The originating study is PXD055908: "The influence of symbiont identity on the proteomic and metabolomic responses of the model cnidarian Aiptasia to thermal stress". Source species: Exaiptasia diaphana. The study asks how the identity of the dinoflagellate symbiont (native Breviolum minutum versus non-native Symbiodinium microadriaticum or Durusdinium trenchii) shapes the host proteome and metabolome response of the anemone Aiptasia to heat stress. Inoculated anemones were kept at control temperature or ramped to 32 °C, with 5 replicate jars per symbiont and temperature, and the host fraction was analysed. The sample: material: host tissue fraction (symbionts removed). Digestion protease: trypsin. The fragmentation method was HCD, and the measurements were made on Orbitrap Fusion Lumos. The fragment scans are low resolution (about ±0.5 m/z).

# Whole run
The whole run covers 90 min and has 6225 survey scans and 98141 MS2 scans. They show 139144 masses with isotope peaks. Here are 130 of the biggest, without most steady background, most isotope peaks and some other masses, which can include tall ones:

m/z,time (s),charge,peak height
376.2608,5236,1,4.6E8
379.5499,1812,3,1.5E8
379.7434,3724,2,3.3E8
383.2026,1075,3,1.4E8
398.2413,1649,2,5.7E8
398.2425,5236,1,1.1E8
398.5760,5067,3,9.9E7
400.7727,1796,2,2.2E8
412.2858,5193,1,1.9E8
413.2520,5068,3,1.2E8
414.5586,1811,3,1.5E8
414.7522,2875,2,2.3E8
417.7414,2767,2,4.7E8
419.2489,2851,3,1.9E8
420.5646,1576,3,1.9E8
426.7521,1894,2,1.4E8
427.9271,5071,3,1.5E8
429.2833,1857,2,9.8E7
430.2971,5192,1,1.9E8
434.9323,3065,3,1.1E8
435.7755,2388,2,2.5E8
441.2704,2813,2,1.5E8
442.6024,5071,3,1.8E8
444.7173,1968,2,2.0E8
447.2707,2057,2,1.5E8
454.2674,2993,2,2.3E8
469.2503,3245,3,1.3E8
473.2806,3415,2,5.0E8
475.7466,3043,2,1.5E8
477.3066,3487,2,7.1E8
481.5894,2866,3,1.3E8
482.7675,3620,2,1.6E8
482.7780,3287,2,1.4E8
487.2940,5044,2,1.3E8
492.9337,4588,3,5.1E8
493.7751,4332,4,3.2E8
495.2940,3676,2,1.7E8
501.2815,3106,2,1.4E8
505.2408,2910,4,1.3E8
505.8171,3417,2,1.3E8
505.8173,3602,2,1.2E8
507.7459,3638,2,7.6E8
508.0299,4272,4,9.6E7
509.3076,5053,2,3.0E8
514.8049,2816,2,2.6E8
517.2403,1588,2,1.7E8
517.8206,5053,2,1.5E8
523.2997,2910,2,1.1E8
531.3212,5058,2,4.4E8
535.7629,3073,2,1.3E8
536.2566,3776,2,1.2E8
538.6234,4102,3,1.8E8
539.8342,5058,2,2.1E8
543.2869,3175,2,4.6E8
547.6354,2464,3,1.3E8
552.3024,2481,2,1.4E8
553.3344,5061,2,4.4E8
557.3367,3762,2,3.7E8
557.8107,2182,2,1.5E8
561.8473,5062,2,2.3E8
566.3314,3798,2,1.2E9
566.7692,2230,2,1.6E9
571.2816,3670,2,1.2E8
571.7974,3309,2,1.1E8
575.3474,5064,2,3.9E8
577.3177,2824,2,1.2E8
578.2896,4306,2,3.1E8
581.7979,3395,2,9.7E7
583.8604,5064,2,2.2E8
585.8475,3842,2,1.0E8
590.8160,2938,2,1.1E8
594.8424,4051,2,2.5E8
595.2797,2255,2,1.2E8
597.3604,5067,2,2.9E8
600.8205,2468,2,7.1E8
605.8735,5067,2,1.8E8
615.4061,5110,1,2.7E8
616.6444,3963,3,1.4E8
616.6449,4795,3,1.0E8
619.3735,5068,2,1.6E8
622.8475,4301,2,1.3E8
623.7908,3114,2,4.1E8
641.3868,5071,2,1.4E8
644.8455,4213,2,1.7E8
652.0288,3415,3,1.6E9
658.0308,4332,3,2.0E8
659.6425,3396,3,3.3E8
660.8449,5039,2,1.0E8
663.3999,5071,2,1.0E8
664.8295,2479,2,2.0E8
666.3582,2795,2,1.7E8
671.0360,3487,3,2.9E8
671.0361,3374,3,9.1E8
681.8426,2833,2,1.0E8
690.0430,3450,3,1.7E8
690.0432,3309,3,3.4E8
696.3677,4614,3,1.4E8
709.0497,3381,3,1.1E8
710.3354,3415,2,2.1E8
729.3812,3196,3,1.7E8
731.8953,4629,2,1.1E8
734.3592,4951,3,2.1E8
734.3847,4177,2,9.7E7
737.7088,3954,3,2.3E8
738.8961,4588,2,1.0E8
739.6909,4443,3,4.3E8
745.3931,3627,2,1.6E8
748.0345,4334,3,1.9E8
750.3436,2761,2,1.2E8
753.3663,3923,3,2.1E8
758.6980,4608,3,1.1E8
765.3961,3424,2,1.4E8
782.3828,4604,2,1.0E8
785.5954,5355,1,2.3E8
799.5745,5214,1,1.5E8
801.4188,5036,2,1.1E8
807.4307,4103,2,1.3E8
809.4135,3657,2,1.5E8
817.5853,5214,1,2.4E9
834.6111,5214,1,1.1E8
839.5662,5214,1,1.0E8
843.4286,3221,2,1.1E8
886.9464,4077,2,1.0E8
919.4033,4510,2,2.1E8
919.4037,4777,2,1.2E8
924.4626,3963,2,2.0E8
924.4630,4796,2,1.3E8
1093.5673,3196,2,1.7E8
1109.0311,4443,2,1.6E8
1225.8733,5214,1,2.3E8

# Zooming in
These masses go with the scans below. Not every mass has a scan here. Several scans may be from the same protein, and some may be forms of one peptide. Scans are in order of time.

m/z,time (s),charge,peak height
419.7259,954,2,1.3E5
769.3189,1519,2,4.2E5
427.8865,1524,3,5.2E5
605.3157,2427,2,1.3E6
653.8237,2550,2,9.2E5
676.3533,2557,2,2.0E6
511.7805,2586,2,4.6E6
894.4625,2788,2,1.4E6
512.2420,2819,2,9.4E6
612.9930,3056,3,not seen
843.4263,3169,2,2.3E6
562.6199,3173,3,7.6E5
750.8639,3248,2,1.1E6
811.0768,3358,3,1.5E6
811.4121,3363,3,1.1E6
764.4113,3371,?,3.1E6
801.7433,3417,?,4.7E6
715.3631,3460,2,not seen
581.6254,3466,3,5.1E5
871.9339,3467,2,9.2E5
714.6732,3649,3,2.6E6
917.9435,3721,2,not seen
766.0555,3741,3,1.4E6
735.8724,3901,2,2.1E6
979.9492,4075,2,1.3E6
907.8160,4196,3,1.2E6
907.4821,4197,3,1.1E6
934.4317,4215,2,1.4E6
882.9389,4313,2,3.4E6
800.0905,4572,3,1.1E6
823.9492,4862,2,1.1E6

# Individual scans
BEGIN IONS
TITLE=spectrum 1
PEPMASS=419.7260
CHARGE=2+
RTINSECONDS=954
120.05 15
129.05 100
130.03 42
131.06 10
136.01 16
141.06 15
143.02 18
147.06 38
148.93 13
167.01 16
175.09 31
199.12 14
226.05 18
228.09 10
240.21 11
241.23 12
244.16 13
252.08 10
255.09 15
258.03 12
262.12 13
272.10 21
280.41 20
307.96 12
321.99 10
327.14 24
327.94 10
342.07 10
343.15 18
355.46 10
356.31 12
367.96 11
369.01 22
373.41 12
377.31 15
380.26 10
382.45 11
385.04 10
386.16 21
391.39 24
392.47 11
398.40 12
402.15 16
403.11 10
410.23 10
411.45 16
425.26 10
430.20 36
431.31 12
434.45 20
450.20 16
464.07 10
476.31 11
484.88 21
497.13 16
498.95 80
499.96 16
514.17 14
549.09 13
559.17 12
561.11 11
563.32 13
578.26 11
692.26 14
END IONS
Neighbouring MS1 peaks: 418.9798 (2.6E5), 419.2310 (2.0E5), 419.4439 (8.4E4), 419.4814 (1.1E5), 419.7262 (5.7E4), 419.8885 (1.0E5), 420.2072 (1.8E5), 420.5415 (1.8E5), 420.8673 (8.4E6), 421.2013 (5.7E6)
Sequence: not identified

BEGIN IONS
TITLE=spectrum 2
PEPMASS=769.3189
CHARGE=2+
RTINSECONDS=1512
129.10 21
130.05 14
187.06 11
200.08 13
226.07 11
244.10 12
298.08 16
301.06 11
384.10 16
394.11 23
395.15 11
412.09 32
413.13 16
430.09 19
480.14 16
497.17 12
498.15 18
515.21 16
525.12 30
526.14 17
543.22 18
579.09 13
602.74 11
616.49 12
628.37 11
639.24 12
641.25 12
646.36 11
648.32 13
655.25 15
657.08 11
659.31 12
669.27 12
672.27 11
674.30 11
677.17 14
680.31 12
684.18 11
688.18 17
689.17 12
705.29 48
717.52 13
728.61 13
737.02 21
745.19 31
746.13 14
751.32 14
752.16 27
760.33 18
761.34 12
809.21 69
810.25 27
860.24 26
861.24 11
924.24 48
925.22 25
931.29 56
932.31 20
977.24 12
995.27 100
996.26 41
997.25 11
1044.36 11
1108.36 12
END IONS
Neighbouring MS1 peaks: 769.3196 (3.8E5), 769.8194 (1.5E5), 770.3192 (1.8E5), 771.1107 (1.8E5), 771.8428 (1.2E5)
Sequence: EGENIADGPNM[Oxidation]SC[Carbamidomethyl]K (0.99)
Peak assignments: [(394.11, "y3"), (655.25, "y5"), (752.16, "y6"), (809.21, "y7"), (924.24, "y8"), (995.27, "y9"), (498.15, "y9 2+"), (1108.36, "y10"), (705.29, "y13 2+"), (187.06, "b2"), (430.09, "b4"), (543.22, "b5"), (129.10, "y1-H2O"), (977.24, "y9-H2O"), (298.08, "b3-H2O"), (412.09, "b4-H2O"), (525.12, "b5-H2O"), (515.21, "a5"), (760.33, "precursor-H2O 2+"), (810.25, "y7 isotope"), (925.22, "y8 isotope"), (996.26, "y9 isotope")]

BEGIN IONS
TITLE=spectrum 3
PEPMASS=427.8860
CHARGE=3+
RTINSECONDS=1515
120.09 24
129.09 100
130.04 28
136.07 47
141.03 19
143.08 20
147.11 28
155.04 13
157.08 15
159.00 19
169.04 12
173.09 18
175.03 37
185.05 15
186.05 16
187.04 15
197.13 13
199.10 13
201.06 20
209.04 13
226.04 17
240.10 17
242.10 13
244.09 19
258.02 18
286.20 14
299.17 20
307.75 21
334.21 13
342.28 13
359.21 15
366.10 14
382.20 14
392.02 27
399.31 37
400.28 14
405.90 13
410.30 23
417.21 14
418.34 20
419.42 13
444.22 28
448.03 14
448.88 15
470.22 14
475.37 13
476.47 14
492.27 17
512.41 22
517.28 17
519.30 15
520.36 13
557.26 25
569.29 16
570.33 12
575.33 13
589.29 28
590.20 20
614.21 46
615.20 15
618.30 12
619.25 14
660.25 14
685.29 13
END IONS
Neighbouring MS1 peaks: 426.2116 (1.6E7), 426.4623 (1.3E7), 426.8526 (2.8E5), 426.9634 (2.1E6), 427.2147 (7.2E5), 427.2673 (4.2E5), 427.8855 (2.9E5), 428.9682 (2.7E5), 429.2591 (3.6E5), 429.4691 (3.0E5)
Sequence: GTVPEHAPPGYR picked at isotope +1 (0.99)
Peak assignments: [(175.03, "y1"), (492.27, "y4"), (589.29, "y5"), (660.25, "y6"), (399.31, "y7 2+"), (512.41, "y9 2+"), (159.00, "b2"), (258.02, "b3"), (141.03, "b2-H2O"), (240.10, "b3-H2O"), (136.07, "imm Y")]

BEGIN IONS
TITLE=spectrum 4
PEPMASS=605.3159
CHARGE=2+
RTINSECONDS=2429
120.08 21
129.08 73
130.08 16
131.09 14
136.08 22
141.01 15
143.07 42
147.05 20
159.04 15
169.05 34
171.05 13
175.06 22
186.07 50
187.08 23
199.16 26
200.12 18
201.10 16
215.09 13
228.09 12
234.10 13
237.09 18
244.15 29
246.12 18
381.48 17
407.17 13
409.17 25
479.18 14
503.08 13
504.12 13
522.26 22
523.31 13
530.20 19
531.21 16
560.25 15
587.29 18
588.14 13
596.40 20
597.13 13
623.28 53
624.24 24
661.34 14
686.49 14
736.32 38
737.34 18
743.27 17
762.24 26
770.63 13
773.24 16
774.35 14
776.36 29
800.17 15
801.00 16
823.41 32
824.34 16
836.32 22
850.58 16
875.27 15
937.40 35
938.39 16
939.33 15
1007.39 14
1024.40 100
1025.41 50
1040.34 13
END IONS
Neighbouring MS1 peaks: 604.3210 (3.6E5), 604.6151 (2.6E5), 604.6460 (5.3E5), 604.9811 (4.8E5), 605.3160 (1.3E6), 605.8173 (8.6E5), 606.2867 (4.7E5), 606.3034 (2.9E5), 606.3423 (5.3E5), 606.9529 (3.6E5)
Sequence: GQSNSLTLYAR (0.99)
Peak assignments: [(175.06, "y1"), (246.12, "y2"), (409.17, "y3"), (522.26, "y4"), (623.28, "y5"), (736.32, "y6"), (823.41, "y7"), (937.40, "y8"), (1024.40, "y9"), (186.07, "b2"), (587.29, "b6"), (228.09, "y2-H2O"), (169.05, "b2-NH3"), (596.40, "precursor-H2O 2+"), (136.08, "imm Y"), (624.24, "y5 isotope"), (737.34, "y6 isotope"), (824.34, "y7 isotope"), (938.39, "y8 isotope"), (1025.41, "y9 isotope")]

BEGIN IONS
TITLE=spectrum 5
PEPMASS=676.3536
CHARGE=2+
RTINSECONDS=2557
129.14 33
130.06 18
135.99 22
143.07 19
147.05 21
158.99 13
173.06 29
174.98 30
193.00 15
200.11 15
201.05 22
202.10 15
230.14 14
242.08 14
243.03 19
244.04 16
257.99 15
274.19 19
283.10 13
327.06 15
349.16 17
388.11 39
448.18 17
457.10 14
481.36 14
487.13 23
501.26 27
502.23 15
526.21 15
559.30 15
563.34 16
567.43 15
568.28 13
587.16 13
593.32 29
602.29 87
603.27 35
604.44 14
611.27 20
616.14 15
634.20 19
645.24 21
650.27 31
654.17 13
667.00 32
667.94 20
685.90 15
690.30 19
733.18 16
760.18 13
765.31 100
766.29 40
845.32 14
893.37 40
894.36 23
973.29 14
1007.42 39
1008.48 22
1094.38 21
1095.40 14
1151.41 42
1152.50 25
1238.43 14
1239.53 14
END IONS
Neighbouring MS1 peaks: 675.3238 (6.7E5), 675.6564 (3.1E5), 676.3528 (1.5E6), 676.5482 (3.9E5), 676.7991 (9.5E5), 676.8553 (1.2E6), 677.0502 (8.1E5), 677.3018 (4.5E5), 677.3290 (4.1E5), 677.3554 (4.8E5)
Sequence: LSGSNQYTLNVR (0.99)
Peak assignments: [(174.98, "y1"), (274.19, "y2"), (388.11, "y3"), (501.26, "y4"), (602.29, "y5"), (765.31, "y6"), (893.37, "y7"), (1007.42, "y8"), (1094.38, "y9"), (1151.41, "y10"), (1238.43, "y11"), (201.05, "b2"), (257.99, "b3"), (587.16, "b6"), (327.06, "b4-H2O"), (733.18, "b7-NH3"), (173.06, "a2"), (230.14, "a3"), (667.00, "precursor-H2O 2+"), (135.99, "imm Y"), (603.27, "y5 isotope"), (766.29, "y6 isotope"), (894.36, "y7 isotope"), (1008.48, "y8 isotope"), (1095.40, "y9 isotope"), (1152.50, "y10 isotope")]

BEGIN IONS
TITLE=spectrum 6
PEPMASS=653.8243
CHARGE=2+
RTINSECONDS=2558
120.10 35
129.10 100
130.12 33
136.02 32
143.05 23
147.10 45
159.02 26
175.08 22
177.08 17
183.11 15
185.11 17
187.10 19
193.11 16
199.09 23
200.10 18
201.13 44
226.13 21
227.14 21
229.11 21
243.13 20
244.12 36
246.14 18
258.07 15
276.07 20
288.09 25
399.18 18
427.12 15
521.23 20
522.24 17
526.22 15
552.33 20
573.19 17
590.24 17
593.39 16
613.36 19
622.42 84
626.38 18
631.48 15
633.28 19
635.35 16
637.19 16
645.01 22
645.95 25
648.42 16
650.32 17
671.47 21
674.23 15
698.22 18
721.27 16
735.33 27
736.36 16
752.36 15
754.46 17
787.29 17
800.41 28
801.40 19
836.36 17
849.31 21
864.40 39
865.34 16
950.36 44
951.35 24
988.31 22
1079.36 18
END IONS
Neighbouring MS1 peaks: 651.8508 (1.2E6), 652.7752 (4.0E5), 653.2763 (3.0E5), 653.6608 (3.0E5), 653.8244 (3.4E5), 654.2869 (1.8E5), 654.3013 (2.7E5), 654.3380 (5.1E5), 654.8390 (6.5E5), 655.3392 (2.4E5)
Sequence: ENIDNAQFVTR (0.95)
Peak assignments: [(175.08, "y1"), (276.07, "y2"), (650.32, "y5"), (721.27, "y6"), (950.36, "y8"), (244.12, "b2"), (258.07, "y2-H2O"), (633.28, "y5-NH3"), (226.13, "b2-H2O"), (227.14, "b2-NH3"), (645.01, "precursor-H2O 2+"), (120.10, "imm F"), (951.35, "y8 isotope")]

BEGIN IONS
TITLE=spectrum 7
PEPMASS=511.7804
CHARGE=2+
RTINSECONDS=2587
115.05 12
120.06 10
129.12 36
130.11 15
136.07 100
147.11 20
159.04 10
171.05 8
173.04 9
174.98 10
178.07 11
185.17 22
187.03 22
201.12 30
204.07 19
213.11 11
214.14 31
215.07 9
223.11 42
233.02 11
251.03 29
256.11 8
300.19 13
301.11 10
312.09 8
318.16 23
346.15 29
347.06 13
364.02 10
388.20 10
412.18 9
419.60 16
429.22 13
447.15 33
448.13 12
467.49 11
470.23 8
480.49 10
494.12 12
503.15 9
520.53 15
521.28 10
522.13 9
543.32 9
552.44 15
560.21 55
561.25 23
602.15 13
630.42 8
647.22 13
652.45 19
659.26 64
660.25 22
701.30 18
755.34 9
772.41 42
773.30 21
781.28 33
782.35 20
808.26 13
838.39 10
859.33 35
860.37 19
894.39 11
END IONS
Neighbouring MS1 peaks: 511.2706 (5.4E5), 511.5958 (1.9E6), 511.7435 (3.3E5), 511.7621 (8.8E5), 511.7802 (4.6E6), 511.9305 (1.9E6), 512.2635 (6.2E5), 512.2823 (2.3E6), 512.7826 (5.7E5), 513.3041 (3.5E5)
Sequence: YSLVIENGK (0.99)
Peak assignments: [(147.11, "y1"), (204.07, "y2"), (318.16, "y3"), (447.15, "y4"), (560.21, "y5"), (659.26, "y6"), (772.41, "y7"), (859.33, "y8"), (251.03, "b2"), (364.02, "b3"), (129.12, "y1-H2O"), (187.03, "y2-NH3"), (755.34, "y7-NH3"), (233.02, "b2-H2O"), (346.15, "b3-H2O"), (223.11, "a2"), (448.13, "y4 isotope"), (561.25, "y5 isotope"), (660.25, "y6 isotope"), (773.30, "y7 isotope"), (860.37, "y8 isotope")]

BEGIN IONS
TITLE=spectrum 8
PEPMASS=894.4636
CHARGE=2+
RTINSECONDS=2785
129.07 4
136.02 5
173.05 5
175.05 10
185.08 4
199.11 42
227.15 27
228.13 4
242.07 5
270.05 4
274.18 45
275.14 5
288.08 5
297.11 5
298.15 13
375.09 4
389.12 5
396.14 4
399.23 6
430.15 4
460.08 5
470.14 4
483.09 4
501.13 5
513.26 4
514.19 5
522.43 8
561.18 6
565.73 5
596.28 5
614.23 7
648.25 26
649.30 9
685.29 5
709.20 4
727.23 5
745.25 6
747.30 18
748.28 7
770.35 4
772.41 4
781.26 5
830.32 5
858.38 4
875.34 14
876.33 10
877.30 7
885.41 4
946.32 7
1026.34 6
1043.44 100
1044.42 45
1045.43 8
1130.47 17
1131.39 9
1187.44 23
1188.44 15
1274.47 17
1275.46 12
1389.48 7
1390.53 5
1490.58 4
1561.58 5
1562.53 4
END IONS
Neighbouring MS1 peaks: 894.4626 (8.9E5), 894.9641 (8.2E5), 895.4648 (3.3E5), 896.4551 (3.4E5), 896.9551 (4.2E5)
Sequence: IIATDSGSPAQVSTADVR (0.99)
Peak assignments: [(175.05, "y1"), (274.18, "y2"), (389.12, "y3"), (460.08, "y4"), (561.18, "y5"), (648.25, "y6"), (747.30, "y7"), (875.34, "y8"), (946.32, "y9"), (1043.44, "y10"), (522.43, "y10 2+"), (1130.47, "y11"), (565.73, "y11 2+"), (1187.44, "y12"), (1274.47, "y13"), (1389.48, "y14"), (1490.58, "y15"), (1561.58, "y16"), (781.26, "y16 2+"), (227.15, "b2"), (298.15, "b3"), (399.23, "b4"), (514.19, "b5"), (745.25, "b8"), (858.38, "y8-NH3"), (1026.34, "y10-NH3"), (727.23, "b8-H2O"), (199.11, "a2"), (270.05, "a3"), (649.30, "y6 isotope"), (748.28, "y7 isotope"), (876.33, "y8 isotope"), (1044.42, "y10 isotope"), (1131.39, "y11 isotope"), (1188.44, "y12 isotope"), (1275.46, "y13 isotope"), (1390.53, "y14 isotope"), (1562.53, "y16 isotope")]

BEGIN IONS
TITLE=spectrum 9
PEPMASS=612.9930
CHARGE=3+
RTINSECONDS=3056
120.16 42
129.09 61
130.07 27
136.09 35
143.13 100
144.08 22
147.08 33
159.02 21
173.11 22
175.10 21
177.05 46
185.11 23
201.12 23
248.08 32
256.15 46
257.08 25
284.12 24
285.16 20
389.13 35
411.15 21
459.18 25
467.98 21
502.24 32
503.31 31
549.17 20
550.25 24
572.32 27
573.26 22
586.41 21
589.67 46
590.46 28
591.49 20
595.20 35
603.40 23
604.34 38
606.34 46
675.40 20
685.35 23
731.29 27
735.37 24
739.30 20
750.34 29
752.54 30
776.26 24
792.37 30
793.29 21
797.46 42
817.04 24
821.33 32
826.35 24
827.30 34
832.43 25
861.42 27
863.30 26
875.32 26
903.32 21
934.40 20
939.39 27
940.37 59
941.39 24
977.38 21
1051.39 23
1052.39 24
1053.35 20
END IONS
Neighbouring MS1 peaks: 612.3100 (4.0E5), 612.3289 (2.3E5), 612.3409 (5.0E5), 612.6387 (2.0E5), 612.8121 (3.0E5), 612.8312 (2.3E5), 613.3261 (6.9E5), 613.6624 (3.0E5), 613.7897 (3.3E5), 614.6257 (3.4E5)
Sequence: [Carbamidomethyl]-FEARPYIATTQIGQGK (0.65); or FE[Carbamidomethyl]ARPYIATTQIGQGK (0.05)
The peaks do not settle the modification site.
Peak assignments for the leading candidate: [(147.08, "y1"), (389.13, "y4"), (502.24, "y5"), (731.29, "y7"), (832.43, "y8"), (903.32, "y9"), (752.54, "y14 2+"), (817.04, "y15 2+"), (821.33, "b6"), (411.15, "b6 2+"), (934.40, "b7"), (467.98, "b7 2+"), (604.34, "b10 2+"), (129.09, "y1-H2O"), (177.05, "a1"), (120.16, "imm F"), (136.09, "imm Y")]

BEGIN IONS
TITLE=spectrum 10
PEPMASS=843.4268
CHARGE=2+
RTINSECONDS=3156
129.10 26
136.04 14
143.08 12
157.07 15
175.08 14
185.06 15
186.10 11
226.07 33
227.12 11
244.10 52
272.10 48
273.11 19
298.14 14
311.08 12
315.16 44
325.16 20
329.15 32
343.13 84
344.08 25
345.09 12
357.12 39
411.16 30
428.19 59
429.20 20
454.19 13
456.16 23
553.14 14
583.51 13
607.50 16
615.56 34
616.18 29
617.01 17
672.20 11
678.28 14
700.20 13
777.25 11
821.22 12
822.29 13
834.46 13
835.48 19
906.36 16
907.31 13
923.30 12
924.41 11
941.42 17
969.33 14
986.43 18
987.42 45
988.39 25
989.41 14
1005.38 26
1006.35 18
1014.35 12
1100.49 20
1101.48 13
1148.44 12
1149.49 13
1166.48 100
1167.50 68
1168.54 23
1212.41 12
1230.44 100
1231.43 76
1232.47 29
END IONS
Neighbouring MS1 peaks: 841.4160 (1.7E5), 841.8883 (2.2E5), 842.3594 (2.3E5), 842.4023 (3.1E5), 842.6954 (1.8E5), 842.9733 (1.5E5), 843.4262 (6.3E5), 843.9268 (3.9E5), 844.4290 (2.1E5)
Sequence: VGDAIPQVEVM[Oxidation]EGTPK (0.99)
Peak assignments: [(678.28, "y6"), (777.25, "y7"), (906.36, "y8"), (1005.38, "y9"), (1230.44, "y11"), (615.56, "y11 2+"), (672.20, "y12 2+"), (157.07, "b2"), (272.10, "b3"), (343.13, "b4"), (456.16, "b5"), (553.14, "b6"), (226.07, "y2-H2O"), (325.16, "b4-H2O"), (428.19, "a5"), (129.10, "a2 or y1-H2O"), (244.10, "y2 or a3"), (834.46, "precursor-H2O 2+"), (1006.35, "y9 isotope"), (1231.43, "y11 isotope")]

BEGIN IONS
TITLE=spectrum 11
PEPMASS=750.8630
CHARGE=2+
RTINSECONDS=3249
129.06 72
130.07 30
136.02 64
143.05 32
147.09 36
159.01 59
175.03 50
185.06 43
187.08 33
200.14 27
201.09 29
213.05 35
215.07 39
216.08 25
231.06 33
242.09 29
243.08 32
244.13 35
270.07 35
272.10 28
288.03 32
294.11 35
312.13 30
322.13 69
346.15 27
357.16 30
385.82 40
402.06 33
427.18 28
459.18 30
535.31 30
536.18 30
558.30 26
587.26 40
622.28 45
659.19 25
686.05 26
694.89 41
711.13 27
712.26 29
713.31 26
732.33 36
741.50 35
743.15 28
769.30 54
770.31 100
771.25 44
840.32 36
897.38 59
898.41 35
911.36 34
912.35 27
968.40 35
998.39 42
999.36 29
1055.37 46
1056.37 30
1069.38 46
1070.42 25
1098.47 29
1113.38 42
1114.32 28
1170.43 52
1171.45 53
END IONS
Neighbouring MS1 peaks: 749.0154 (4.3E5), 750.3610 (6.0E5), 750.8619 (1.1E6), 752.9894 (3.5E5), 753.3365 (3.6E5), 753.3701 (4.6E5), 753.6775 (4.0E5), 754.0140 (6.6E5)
Sequence: no reliable match

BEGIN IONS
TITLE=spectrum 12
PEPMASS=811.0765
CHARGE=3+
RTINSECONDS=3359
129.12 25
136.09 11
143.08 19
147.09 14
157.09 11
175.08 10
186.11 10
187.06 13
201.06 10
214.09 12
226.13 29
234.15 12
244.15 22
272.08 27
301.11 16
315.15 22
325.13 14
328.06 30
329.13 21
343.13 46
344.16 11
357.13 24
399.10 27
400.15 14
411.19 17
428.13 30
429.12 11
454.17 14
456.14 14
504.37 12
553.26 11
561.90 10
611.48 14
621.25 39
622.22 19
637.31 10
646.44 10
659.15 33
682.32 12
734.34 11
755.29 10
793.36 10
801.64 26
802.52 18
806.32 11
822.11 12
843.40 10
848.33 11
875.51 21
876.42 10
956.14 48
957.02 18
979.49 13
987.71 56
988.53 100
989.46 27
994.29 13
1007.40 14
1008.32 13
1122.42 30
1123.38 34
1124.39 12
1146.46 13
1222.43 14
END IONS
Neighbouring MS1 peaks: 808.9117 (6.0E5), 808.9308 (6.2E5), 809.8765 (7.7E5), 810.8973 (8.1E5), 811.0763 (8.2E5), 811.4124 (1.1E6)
Sequence: VGDAIPQVEVM[Oxidation]EGTPKDTVDVSK picked at isotope +1 (0.99)
Peak assignments: [(147.09, "y1"), (234.15, "y2"), (988.53, "y9"), (1146.46, "y11"), (875.51, "y16 2+"), (987.71, "y18 2+"), (659.15, "y18 3+"), (157.09, "b2"), (272.08, "b3"), (343.13, "b4"), (456.14, "b5"), (553.26, "b6"), (244.15, "a3"), (428.13, "a5"), (129.12, "a2 or y1-H2O"), (315.15, "y3-H2O or a4"), (325.13, "b4-H2O or y6 2+"), (989.46, "y9 isotope")]

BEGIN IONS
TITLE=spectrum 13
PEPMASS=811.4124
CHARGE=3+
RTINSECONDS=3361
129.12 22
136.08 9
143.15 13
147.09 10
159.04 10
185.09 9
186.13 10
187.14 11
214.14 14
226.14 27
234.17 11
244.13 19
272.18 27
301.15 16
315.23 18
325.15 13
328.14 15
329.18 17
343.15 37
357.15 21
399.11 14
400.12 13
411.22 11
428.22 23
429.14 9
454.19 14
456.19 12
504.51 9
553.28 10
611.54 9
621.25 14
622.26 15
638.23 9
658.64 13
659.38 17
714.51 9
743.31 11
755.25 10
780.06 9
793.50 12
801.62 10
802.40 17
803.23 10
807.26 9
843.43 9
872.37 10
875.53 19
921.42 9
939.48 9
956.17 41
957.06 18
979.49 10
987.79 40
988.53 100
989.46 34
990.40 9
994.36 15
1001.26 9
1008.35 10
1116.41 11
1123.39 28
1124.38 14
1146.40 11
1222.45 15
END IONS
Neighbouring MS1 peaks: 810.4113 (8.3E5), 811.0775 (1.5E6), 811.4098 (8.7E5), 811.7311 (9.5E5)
Sequence: VGDAIPQVEVM[Oxidation]EGTPKDTVDVSK picked at isotope +2 (0.99)
Peak assignments: [(147.09, "y1"), (234.17, "y2"), (988.53, "y9"), (1146.40, "y11"), (638.23, "y12 2+"), (875.53, "y16 2+"), (939.48, "y17 2+"), (987.79, "y18 2+"), (272.18, "b3"), (343.15, "b4"), (456.19, "b5"), (553.28, "b6"), (1008.35, "b10"), (244.13, "a3"), (129.12, "a2 or y1-H2O"), (315.23, "y3-H2O or a4"), (325.15, "b4-H2O or y6 2+"), (989.46, "y9 isotope")]

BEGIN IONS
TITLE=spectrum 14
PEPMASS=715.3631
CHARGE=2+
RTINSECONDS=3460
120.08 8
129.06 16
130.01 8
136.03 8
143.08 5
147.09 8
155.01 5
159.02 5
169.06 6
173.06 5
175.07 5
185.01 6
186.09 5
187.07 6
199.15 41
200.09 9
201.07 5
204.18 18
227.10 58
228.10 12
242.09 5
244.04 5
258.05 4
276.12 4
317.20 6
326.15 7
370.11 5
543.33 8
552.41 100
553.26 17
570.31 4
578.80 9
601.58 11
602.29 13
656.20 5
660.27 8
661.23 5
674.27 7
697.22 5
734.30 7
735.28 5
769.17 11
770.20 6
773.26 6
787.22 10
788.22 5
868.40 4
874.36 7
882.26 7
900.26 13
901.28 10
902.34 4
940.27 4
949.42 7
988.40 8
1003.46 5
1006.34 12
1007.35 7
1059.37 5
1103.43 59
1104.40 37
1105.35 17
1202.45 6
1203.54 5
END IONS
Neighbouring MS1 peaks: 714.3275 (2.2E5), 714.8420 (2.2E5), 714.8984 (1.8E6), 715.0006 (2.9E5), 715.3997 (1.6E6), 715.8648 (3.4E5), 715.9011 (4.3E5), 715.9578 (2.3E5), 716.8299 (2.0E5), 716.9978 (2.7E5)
Sequence: EGSPANTIVDGLEK (0.90)
Peak assignments: [(147.09, "y1"), (276.12, "y2"), (660.27, "y6"), (874.36, "y8"), (988.40, "y9"), (578.80, "y11 2+"), (187.07, "b2"), (129.06, "y1-H2O"), (258.05, "y2-H2O"), (543.33, "y5-H2O"), (169.06, "b2-H2O"), (159.02, "a2")]

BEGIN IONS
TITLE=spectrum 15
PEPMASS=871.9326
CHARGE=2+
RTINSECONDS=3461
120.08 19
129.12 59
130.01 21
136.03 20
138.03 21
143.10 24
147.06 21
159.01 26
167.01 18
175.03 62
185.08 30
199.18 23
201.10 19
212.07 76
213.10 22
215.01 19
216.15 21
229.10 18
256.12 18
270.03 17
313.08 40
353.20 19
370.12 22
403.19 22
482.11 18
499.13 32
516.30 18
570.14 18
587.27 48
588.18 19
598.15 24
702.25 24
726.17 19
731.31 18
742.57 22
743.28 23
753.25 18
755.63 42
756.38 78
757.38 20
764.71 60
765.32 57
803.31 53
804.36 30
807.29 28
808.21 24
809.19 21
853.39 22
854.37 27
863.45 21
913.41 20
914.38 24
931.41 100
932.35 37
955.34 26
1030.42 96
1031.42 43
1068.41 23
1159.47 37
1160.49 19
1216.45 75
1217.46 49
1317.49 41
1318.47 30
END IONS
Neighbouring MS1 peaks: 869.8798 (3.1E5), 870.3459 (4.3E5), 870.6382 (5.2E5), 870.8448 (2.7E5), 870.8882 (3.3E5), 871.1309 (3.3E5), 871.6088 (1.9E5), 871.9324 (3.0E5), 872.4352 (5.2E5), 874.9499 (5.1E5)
Sequence: VDPNTGEVQTDALLDR (0.99)
Peak assignments: [(175.03, "y1"), (403.19, "y3"), (516.30, "y4"), (587.27, "y5"), (702.25, "y6"), (803.31, "y7"), (931.41, "y8"), (1030.42, "y9"), (1159.47, "y10"), (1216.45, "y11"), (1317.49, "y12"), (764.71, "y14 2+"), (215.01, "b2"), (570.14, "y5-NH3"), (913.41, "y8-H2O"), (914.38, "y8-NH3"), (499.13, "a5 or y4-NH3"), (588.18, "y5 isotope"), (804.36, "y7 isotope"), (932.35, "y8 isotope"), (1031.42, "y9 isotope"), (1160.49, "y10 isotope"), (1217.46, "y11 isotope"), (1318.47, "y12 isotope")]

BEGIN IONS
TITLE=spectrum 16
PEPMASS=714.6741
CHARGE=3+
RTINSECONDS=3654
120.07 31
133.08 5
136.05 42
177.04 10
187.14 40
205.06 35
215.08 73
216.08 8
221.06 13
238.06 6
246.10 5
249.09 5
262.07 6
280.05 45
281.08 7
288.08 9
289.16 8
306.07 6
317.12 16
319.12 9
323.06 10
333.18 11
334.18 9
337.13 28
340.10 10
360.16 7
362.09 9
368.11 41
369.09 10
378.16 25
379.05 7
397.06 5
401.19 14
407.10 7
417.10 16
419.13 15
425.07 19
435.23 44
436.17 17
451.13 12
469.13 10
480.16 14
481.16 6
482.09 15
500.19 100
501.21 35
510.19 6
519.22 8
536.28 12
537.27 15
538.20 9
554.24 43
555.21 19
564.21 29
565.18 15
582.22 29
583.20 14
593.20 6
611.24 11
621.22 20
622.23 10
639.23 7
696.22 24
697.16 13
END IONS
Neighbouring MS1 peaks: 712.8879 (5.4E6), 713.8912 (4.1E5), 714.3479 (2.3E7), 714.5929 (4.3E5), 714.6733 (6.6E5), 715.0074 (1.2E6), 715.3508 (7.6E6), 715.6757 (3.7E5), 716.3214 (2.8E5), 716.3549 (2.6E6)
Sequence: no confident match

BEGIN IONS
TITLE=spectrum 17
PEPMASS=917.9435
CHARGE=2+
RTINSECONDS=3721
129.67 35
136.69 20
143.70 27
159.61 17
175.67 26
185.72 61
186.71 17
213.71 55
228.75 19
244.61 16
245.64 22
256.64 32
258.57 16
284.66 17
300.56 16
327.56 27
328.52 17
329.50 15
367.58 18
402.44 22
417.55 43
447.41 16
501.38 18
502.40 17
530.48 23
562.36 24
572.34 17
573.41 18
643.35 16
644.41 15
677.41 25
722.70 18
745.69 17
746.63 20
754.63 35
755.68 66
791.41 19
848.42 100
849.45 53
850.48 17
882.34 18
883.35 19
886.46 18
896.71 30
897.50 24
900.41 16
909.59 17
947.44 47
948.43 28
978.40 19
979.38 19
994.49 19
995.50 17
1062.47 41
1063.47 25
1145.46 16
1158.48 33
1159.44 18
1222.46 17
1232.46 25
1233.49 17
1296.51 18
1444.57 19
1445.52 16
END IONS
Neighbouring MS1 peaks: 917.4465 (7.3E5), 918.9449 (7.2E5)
Sequence: VINPDSM[Oxidation]DVGNFINQR (0.99)
Peak assignments: [(417.55, "y3"), (530.48, "y4"), (677.41, "y5"), (791.41, "y6"), (848.42, "y7"), (947.44, "y8"), (1062.47, "y9"), (1296.51, "y11"), (754.63, "y13 2+"), (1158.48, "b11"), (849.45, "y7 isotope"), (948.43, "y8 isotope"), (1063.47, "y9 isotope"), (1159.44, "b11 isotope")]

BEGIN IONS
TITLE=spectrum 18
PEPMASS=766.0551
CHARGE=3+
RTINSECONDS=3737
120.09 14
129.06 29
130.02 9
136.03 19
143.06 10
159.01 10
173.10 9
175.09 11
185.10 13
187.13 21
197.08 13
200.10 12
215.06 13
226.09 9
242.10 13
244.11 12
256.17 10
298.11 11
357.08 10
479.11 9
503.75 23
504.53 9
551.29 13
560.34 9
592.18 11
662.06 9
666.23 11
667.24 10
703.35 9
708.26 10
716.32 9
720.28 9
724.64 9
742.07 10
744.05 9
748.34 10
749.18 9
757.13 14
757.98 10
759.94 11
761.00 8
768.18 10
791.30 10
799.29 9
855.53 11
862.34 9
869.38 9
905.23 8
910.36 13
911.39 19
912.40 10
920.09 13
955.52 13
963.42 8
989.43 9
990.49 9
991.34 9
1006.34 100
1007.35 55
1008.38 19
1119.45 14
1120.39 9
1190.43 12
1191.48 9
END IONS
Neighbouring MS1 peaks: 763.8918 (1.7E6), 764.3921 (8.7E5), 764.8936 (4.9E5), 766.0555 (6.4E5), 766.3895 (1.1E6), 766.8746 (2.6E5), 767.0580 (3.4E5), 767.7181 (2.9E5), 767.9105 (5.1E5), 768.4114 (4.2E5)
Sequence: ITTAAQLDYEALPQDDKTFR (0.99)
Peak assignments: [(175.09, "y1"), (551.29, "y4"), (666.23, "y5"), (1006.34, "y8"), (503.75, "y8 2+"), (1119.45, "y9"), (560.34, "y9 2+"), (1190.43, "y10"), (742.07, "y12 2+"), (799.29, "y13 2+"), (920.09, "y15 2+"), (955.52, "y16 2+"), (991.34, "y17 2+"), (215.06, "b2"), (298.11, "b3-H2O"), (187.13, "a2"), (120.09, "imm F"), (136.03, "imm Y"), (1007.35, "y8 isotope"), (1120.39, "y9 isotope"), (1191.48, "y10 isotope")]

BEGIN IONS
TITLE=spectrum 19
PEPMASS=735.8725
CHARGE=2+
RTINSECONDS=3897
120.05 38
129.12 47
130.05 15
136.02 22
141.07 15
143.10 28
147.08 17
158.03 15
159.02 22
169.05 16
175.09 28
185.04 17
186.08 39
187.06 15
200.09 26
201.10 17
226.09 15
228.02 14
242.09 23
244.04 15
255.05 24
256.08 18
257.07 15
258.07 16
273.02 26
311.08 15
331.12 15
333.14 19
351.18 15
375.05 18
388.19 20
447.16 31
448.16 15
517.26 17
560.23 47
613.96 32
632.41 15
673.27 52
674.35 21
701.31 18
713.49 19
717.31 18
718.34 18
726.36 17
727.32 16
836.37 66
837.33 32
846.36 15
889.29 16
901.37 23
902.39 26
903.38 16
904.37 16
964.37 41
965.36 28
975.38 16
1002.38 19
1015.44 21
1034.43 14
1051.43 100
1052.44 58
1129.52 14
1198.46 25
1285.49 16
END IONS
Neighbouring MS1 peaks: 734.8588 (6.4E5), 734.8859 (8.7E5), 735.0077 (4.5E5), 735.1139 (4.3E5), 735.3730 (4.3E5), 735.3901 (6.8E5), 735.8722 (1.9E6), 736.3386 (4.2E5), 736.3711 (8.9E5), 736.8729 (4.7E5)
Sequence: ANSFSQYLLNSAR (0.99)
Peak assignments: [(175.09, "y1"), (333.14, "y3"), (447.16, "y4"), (560.23, "y5"), (673.27, "y6"), (836.37, "y7"), (964.37, "y8"), (1051.43, "y9"), (1198.46, "y10"), (1285.49, "y11"), (186.08, "b2"), (273.02, "b3"), (228.02, "y2-H2O"), (1034.43, "y9-NH3"), (169.05, "b2-NH3"), (255.05, "b3-H2O"), (158.03, "a2 or y1-NH3"), (120.05, "imm F"), (136.02, "imm Y"), (674.35, "y6 isotope"), (837.33, "y7 isotope"), (965.36, "y8 isotope"), (1052.44, "y9 isotope")]

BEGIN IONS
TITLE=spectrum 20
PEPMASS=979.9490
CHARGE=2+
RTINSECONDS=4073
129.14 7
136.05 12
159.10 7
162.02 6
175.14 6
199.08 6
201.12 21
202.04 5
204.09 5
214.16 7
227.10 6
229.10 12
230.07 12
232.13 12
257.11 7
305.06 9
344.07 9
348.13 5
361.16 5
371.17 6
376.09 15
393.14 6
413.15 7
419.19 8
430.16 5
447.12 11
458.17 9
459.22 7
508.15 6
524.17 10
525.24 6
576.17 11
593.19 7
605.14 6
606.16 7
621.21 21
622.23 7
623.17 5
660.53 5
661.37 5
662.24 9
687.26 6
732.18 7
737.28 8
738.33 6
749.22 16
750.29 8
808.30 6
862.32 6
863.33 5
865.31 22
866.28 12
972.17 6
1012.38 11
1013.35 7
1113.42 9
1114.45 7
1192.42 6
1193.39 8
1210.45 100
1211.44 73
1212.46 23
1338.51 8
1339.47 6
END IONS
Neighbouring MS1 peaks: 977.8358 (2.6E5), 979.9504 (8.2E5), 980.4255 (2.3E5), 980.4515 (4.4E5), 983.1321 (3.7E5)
Sequence: DIDNYQPTFGANVYEGR (0.99)
Peak assignments: [(175.14, "y1"), (232.13, "y2"), (361.16, "y3"), (524.17, "y4"), (737.28, "y6"), (808.30, "y7"), (865.31, "y8"), (1012.38, "y9"), (1113.42, "y10"), (1210.45, "y11"), (1338.51, "y12"), (229.10, "b2"), (344.07, "b3"), (458.17, "b4"), (621.21, "b5"), (749.22, "b6"), (605.14, "y5-H2O"), (1192.42, "y11-H2O"), (1193.39, "y11-NH3"), (732.18, "b6-NH3"), (201.12, "a2"), (430.16, "a4"), (593.19, "a5"), (136.05, "imm Y"), (622.23, "b5 isotope"), (750.29, "b6 isotope"), (866.28, "y8 isotope"), (1013.35, "y9 isotope"), (1114.45, "y10 isotope"), (1211.44, "y11 isotope"), (1339.47, "y12 isotope")]

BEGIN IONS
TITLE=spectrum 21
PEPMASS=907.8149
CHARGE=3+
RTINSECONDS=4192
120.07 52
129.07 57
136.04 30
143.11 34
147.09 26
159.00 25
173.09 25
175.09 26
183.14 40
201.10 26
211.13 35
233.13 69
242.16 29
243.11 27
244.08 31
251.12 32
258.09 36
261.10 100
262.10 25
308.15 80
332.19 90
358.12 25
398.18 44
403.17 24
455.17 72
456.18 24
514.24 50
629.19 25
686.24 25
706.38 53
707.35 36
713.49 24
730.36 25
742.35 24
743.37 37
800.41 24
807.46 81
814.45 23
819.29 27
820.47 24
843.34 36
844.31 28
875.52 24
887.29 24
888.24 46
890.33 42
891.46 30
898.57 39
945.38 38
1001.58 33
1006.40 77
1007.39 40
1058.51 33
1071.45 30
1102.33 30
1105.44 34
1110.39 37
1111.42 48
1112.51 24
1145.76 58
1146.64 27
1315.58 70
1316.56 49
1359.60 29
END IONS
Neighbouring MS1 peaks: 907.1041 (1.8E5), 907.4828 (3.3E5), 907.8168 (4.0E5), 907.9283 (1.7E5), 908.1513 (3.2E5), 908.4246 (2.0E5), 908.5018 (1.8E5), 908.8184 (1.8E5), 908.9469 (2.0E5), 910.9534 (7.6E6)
Sequence: LFAVSSDGAVTTQQPLVYTIDRPNK picked at isotope +1 (0.98)
Peak assignments: [(147.09, "y1"), (358.12, "y3"), (514.24, "y4"), (629.19, "y5"), (742.35, "y6"), (843.34, "y7"), (1006.40, "y8"), (1105.44, "y9"), (1315.58, "y11"), (887.29, "y15 2+"), (1058.51, "y19 2+"), (1102.33, "y20 2+"), (1145.76, "y21 2+"), (332.19, "b3"), (129.07, "y1-H2O"), (713.49, "y12-H2O 2+"), (233.13, "a2"), (403.17, "a4"), (261.10, "y2 or b2"), (120.07, "imm F"), (136.04, "imm Y"), (1007.39, "y8 isotope"), (1316.56, "y11 isotope")]

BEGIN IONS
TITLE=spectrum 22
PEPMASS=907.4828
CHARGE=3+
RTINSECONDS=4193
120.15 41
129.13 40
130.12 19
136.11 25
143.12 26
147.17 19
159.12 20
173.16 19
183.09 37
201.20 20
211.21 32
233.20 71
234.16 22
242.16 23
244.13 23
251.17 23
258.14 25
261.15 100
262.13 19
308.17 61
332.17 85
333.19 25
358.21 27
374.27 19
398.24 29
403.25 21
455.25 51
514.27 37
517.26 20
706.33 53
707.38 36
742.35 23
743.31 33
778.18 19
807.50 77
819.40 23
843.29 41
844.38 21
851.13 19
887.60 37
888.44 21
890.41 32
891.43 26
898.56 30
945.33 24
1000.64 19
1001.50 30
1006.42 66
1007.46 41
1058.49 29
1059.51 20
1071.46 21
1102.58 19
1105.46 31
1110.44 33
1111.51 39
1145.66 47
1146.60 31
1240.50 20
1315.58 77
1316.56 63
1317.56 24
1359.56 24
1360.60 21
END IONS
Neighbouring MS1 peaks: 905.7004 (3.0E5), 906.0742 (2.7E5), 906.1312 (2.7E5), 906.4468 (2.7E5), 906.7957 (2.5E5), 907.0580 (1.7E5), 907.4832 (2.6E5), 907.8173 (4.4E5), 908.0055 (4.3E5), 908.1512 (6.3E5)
Sequence: LFAVSSDGAVTTQQPLVYTIDRPNK (0.98)
Peak assignments: [(147.17, "y1"), (358.21, "y3"), (514.27, "y4"), (742.35, "y6"), (843.29, "y7"), (1006.42, "y8"), (1105.46, "y9"), (1315.58, "y11"), (887.60, "y15 2+"), (1001.50, "y18 2+"), (1058.49, "y19 2+"), (706.33, "y19 3+"), (1145.66, "y21 2+"), (332.17, "b3"), (129.13, "y1-H2O"), (233.20, "a2"), (403.25, "a4"), (244.13, "y2-NH3 or b2-NH3"), (261.15, "y2 or b2"), (120.15, "imm F"), (136.11, "imm Y"), (844.38, "y7 isotope"), (1007.46, "y8 isotope"), (1316.56, "y11 isotope")]

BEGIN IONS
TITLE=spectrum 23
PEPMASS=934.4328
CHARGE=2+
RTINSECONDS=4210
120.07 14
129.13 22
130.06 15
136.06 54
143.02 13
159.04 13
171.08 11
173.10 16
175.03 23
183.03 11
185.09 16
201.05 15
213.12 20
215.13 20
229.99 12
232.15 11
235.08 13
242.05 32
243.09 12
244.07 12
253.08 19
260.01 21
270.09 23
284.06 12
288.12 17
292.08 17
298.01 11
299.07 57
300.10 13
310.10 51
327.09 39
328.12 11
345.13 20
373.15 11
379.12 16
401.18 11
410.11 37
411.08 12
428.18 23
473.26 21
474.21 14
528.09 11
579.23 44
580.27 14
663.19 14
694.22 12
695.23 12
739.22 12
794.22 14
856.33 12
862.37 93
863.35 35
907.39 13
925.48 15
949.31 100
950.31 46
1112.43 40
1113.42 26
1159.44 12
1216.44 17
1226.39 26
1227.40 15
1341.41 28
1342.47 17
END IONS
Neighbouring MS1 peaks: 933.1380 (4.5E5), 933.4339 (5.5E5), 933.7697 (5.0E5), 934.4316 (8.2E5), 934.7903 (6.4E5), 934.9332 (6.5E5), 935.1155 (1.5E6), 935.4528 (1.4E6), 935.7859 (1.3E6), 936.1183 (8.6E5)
Sequence: YYTVDNYSPADTVFGR (0.99)
Peak assignments: [(175.03, "y1"), (232.15, "y2"), (379.12, "y3"), (579.23, "y5"), (694.22, "y6"), (862.37, "y8"), (949.31, "y9"), (1112.43, "y10"), (1226.39, "y11"), (1341.41, "y12"), (327.09, "b2"), (428.18, "b3"), (410.11, "b3-H2O"), (739.22, "b6-NH3"), (299.07, "a2"), (925.48, "precursor-H2O 2+"), (120.07, "imm F"), (411.08, "b3-H2O isotope"), (580.27, "y5 isotope"), (863.35, "y8 isotope"), (950.31, "y9 isotope"), (1113.42, "y10 isotope"), (1227.40, "y11 isotope"), (1342.47, "y12 isotope")]

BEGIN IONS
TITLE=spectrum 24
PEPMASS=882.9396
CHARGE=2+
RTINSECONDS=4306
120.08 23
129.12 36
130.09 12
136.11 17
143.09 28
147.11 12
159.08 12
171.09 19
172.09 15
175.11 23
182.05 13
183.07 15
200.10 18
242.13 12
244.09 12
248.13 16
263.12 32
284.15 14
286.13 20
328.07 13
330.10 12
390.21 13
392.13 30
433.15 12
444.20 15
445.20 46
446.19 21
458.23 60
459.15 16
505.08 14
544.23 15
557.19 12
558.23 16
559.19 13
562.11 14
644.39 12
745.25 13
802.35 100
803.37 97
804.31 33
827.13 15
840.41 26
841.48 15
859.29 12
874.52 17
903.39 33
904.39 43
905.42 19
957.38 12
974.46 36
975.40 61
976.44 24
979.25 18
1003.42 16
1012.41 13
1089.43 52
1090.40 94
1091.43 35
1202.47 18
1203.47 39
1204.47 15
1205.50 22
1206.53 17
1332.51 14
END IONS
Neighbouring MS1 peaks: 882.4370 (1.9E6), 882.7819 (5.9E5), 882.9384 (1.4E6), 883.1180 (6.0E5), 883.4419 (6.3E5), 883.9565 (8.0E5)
Sequence: AVDM[Oxidation]ELDATPFLGNVR picked at isotope +1 (0.99)
Peak assignments: [(175.11, "y1"), (445.20, "y4"), (558.23, "y5"), (802.35, "y7"), (903.39, "y8"), (974.46, "y9"), (1089.43, "y10"), (1202.47, "y11"), (171.09, "b2"), (286.13, "b3"), (433.15, "b4"), (562.11, "b5"), (544.23, "b5-H2O"), (143.09, "a2"), (120.08, "imm F")]

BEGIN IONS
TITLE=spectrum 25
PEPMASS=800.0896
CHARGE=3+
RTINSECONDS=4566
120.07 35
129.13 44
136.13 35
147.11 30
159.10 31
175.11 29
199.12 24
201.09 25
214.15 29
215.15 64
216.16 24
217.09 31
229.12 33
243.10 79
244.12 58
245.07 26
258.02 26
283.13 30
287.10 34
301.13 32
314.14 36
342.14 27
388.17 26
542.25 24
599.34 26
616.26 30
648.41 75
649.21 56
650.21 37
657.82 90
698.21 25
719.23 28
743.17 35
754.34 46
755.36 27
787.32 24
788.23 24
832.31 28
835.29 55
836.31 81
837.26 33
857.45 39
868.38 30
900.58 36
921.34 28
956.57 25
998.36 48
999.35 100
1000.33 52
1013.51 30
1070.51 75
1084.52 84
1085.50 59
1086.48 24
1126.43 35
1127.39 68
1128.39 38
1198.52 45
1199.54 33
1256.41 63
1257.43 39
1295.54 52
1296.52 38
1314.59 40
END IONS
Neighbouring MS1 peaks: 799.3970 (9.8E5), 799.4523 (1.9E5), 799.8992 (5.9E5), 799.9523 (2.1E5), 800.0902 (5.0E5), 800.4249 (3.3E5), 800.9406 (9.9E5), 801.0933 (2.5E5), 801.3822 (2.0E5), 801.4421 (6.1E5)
Sequence: GDPTDLYEIVPDSKNPNIGLIK (0.99)
Peak assignments: [(147.11, "y1"), (754.34, "y7"), (868.38, "y8"), (542.25, "y10 2+"), (1198.52, "y11"), (1295.54, "y12"), (648.41, "y12 2+"), (698.21, "y13 2+"), (900.58, "y16 2+"), (599.34, "b6"), (1013.51, "b19 2+"), (1070.51, "b20 2+"), (1126.43, "b21 2+"), (136.13, "imm Y"), (755.36, "y7 isotope"), (1199.54, "y11 isotope"), (1296.52, "y12 isotope")]

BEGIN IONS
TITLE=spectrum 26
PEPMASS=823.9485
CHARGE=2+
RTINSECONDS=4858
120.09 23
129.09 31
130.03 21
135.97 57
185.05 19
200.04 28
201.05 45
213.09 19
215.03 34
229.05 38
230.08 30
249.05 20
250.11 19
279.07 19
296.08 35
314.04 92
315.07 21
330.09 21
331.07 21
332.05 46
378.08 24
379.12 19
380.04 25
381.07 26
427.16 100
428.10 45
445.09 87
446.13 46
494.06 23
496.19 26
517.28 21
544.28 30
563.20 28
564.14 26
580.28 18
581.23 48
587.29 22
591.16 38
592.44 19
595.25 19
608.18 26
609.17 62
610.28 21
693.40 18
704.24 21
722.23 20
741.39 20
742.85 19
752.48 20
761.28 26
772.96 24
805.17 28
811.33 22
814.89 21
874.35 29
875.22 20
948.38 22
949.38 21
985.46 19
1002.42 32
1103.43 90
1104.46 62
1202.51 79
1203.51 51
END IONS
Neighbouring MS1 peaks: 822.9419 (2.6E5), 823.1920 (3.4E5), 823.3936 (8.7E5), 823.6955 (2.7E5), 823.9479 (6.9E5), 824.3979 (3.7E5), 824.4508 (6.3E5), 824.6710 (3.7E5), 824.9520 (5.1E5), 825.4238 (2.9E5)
Sequence: [Acetyl]-TSTIVTQIEDIEKK (0.99)
Peak assignments: [(517.28, "y4"), (761.28, "y6"), (874.35, "y7"), (1002.42, "y8"), (1103.43, "y9"), (1202.51, "y10"), (752.48, "y13 2+"), (332.05, "b3"), (445.09, "b4"), (544.28, "b5"), (314.04, "b3-H2O"), (427.16, "b4-H2O"), (814.89, "precursor-H2O 2+"), (875.22, "y7 isotope"), (1104.46, "y9 isotope"), (1203.51, "y10 isotope")]

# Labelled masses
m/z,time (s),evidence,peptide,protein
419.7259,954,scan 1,unlabelled,-
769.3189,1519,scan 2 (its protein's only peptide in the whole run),EGENIADGPNM[Oxidation]SC[Carbamidomethyl]K,SCP domain-containing protein (A0A913Z044) (rests on one peptide)
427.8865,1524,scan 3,GTVPEHAPPGYR picked at isotope +1,Uncharacterized protein (A0A913X787)
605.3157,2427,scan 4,GQSNSLTLYAR,Uncharacterized protein (A0A913X787)
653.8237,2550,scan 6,ENIDNAQFVTR,Uncharacterized protein (A0A913X787)
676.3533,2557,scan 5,LSGSNQYTLNVR,Uncharacterized protein (A0A913X787)
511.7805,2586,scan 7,YSLVIENGK,Peroxiredoxin-5 (A0A913WR39)
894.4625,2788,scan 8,IIATDSGSPAQVSTADVR,Uncharacterized protein (A0A913X787)
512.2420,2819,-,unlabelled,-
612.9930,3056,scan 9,[Carbamidomethyl]-FEARPYIATTQIGQGK (uncertain),"Uncharacterized protein (A0A913X787), if the peptide is right"
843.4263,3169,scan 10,VGDAIPQVEVM[Oxidation]EGTPK,Peroxiredoxin-5 (A0A913WR39)
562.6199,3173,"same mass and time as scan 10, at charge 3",VGDAIPQVEVM[Oxidation]EGTPK,Peroxiredoxin-5 (A0A913WR39)
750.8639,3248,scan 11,unlabelled,-
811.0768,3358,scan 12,VGDAIPQVEVM[Oxidation]EGTPKDTVDVSK picked at isotope +1,Peroxiredoxin-5 (A0A913WR39)
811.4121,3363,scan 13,VGDAIPQVEVM[Oxidation]EGTPKDTVDVSK picked at isotope +2,Peroxiredoxin-5 (A0A913WR39)
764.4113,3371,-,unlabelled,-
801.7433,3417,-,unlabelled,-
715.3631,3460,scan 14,EGSPANTIVDGLEK,Uncharacterized protein (A0A913X787)
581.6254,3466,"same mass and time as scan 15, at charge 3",VDPNTGEVQTDALLDR,Uncharacterized protein (A0A913X787)
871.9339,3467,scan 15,VDPNTGEVQTDALLDR,Uncharacterized protein (A0A913X787)
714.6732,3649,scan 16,unlabelled,-
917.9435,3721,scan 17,VINPDSM[Oxidation]DVGNFINQR,Uncharacterized protein (A0A913X787)
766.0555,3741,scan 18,ITTAAQLDYEALPQDDKTFR,Uncharacterized protein (A0A913X787)
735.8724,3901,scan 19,ANSFSQYLLNSAR,Uncharacterized protein (A0A913X787)
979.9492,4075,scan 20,DIDNYQPTFGANVYEGR,Uncharacterized protein (A0A913X787)
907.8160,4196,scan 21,LFAVSSDGAVTTQQPLVYTIDRPNK picked at isotope +1,Uncharacterized protein (A0A913X787)
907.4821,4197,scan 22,LFAVSSDGAVTTQQPLVYTIDRPNK,Uncharacterized protein (A0A913X787)
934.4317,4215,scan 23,YYTVDNYSPADTVFGR,Uncharacterized protein (A0A913X787)
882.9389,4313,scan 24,AVDM[Oxidation]ELDATPFLGNVR picked at isotope +1,Peroxiredoxin-5 (A0A913WR39)
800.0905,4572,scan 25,GDPTDLYEIVPDSKNPNIGLIK,Uncharacterized protein (A0A913X787)
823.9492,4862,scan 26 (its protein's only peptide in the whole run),[Acetyl]-TSTIVTQIEDIEKK,Coiled-coil domain-containing protein 167 (A0A913XNM8) (rests on one peptide)

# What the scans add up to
- Scans 3, 4, 5, 6, 8, 14, 15, 17, 18, 19, 20, 21, 22, 23 and 25: 14 peptides of Uncharacterized protein (A0A913X787). These scans cover residues 71-95, 122-138, 141-154, 304-314, 421-432, 512-527, 1092-1107, 1673-1690, 2474-2493, 2959-2970, 3101-3122, 3178-3188, 3817-3829 and 4350-4365 of its 4433 residues. Scan 9 may belong here too.
- Scans 7, 10, 12, 13 and 24: 4 peptides of Peroxiredoxin-5 (A0A913WR39). These scans cover residues 32-54, 134-149 and 153-161 of its 186 residues.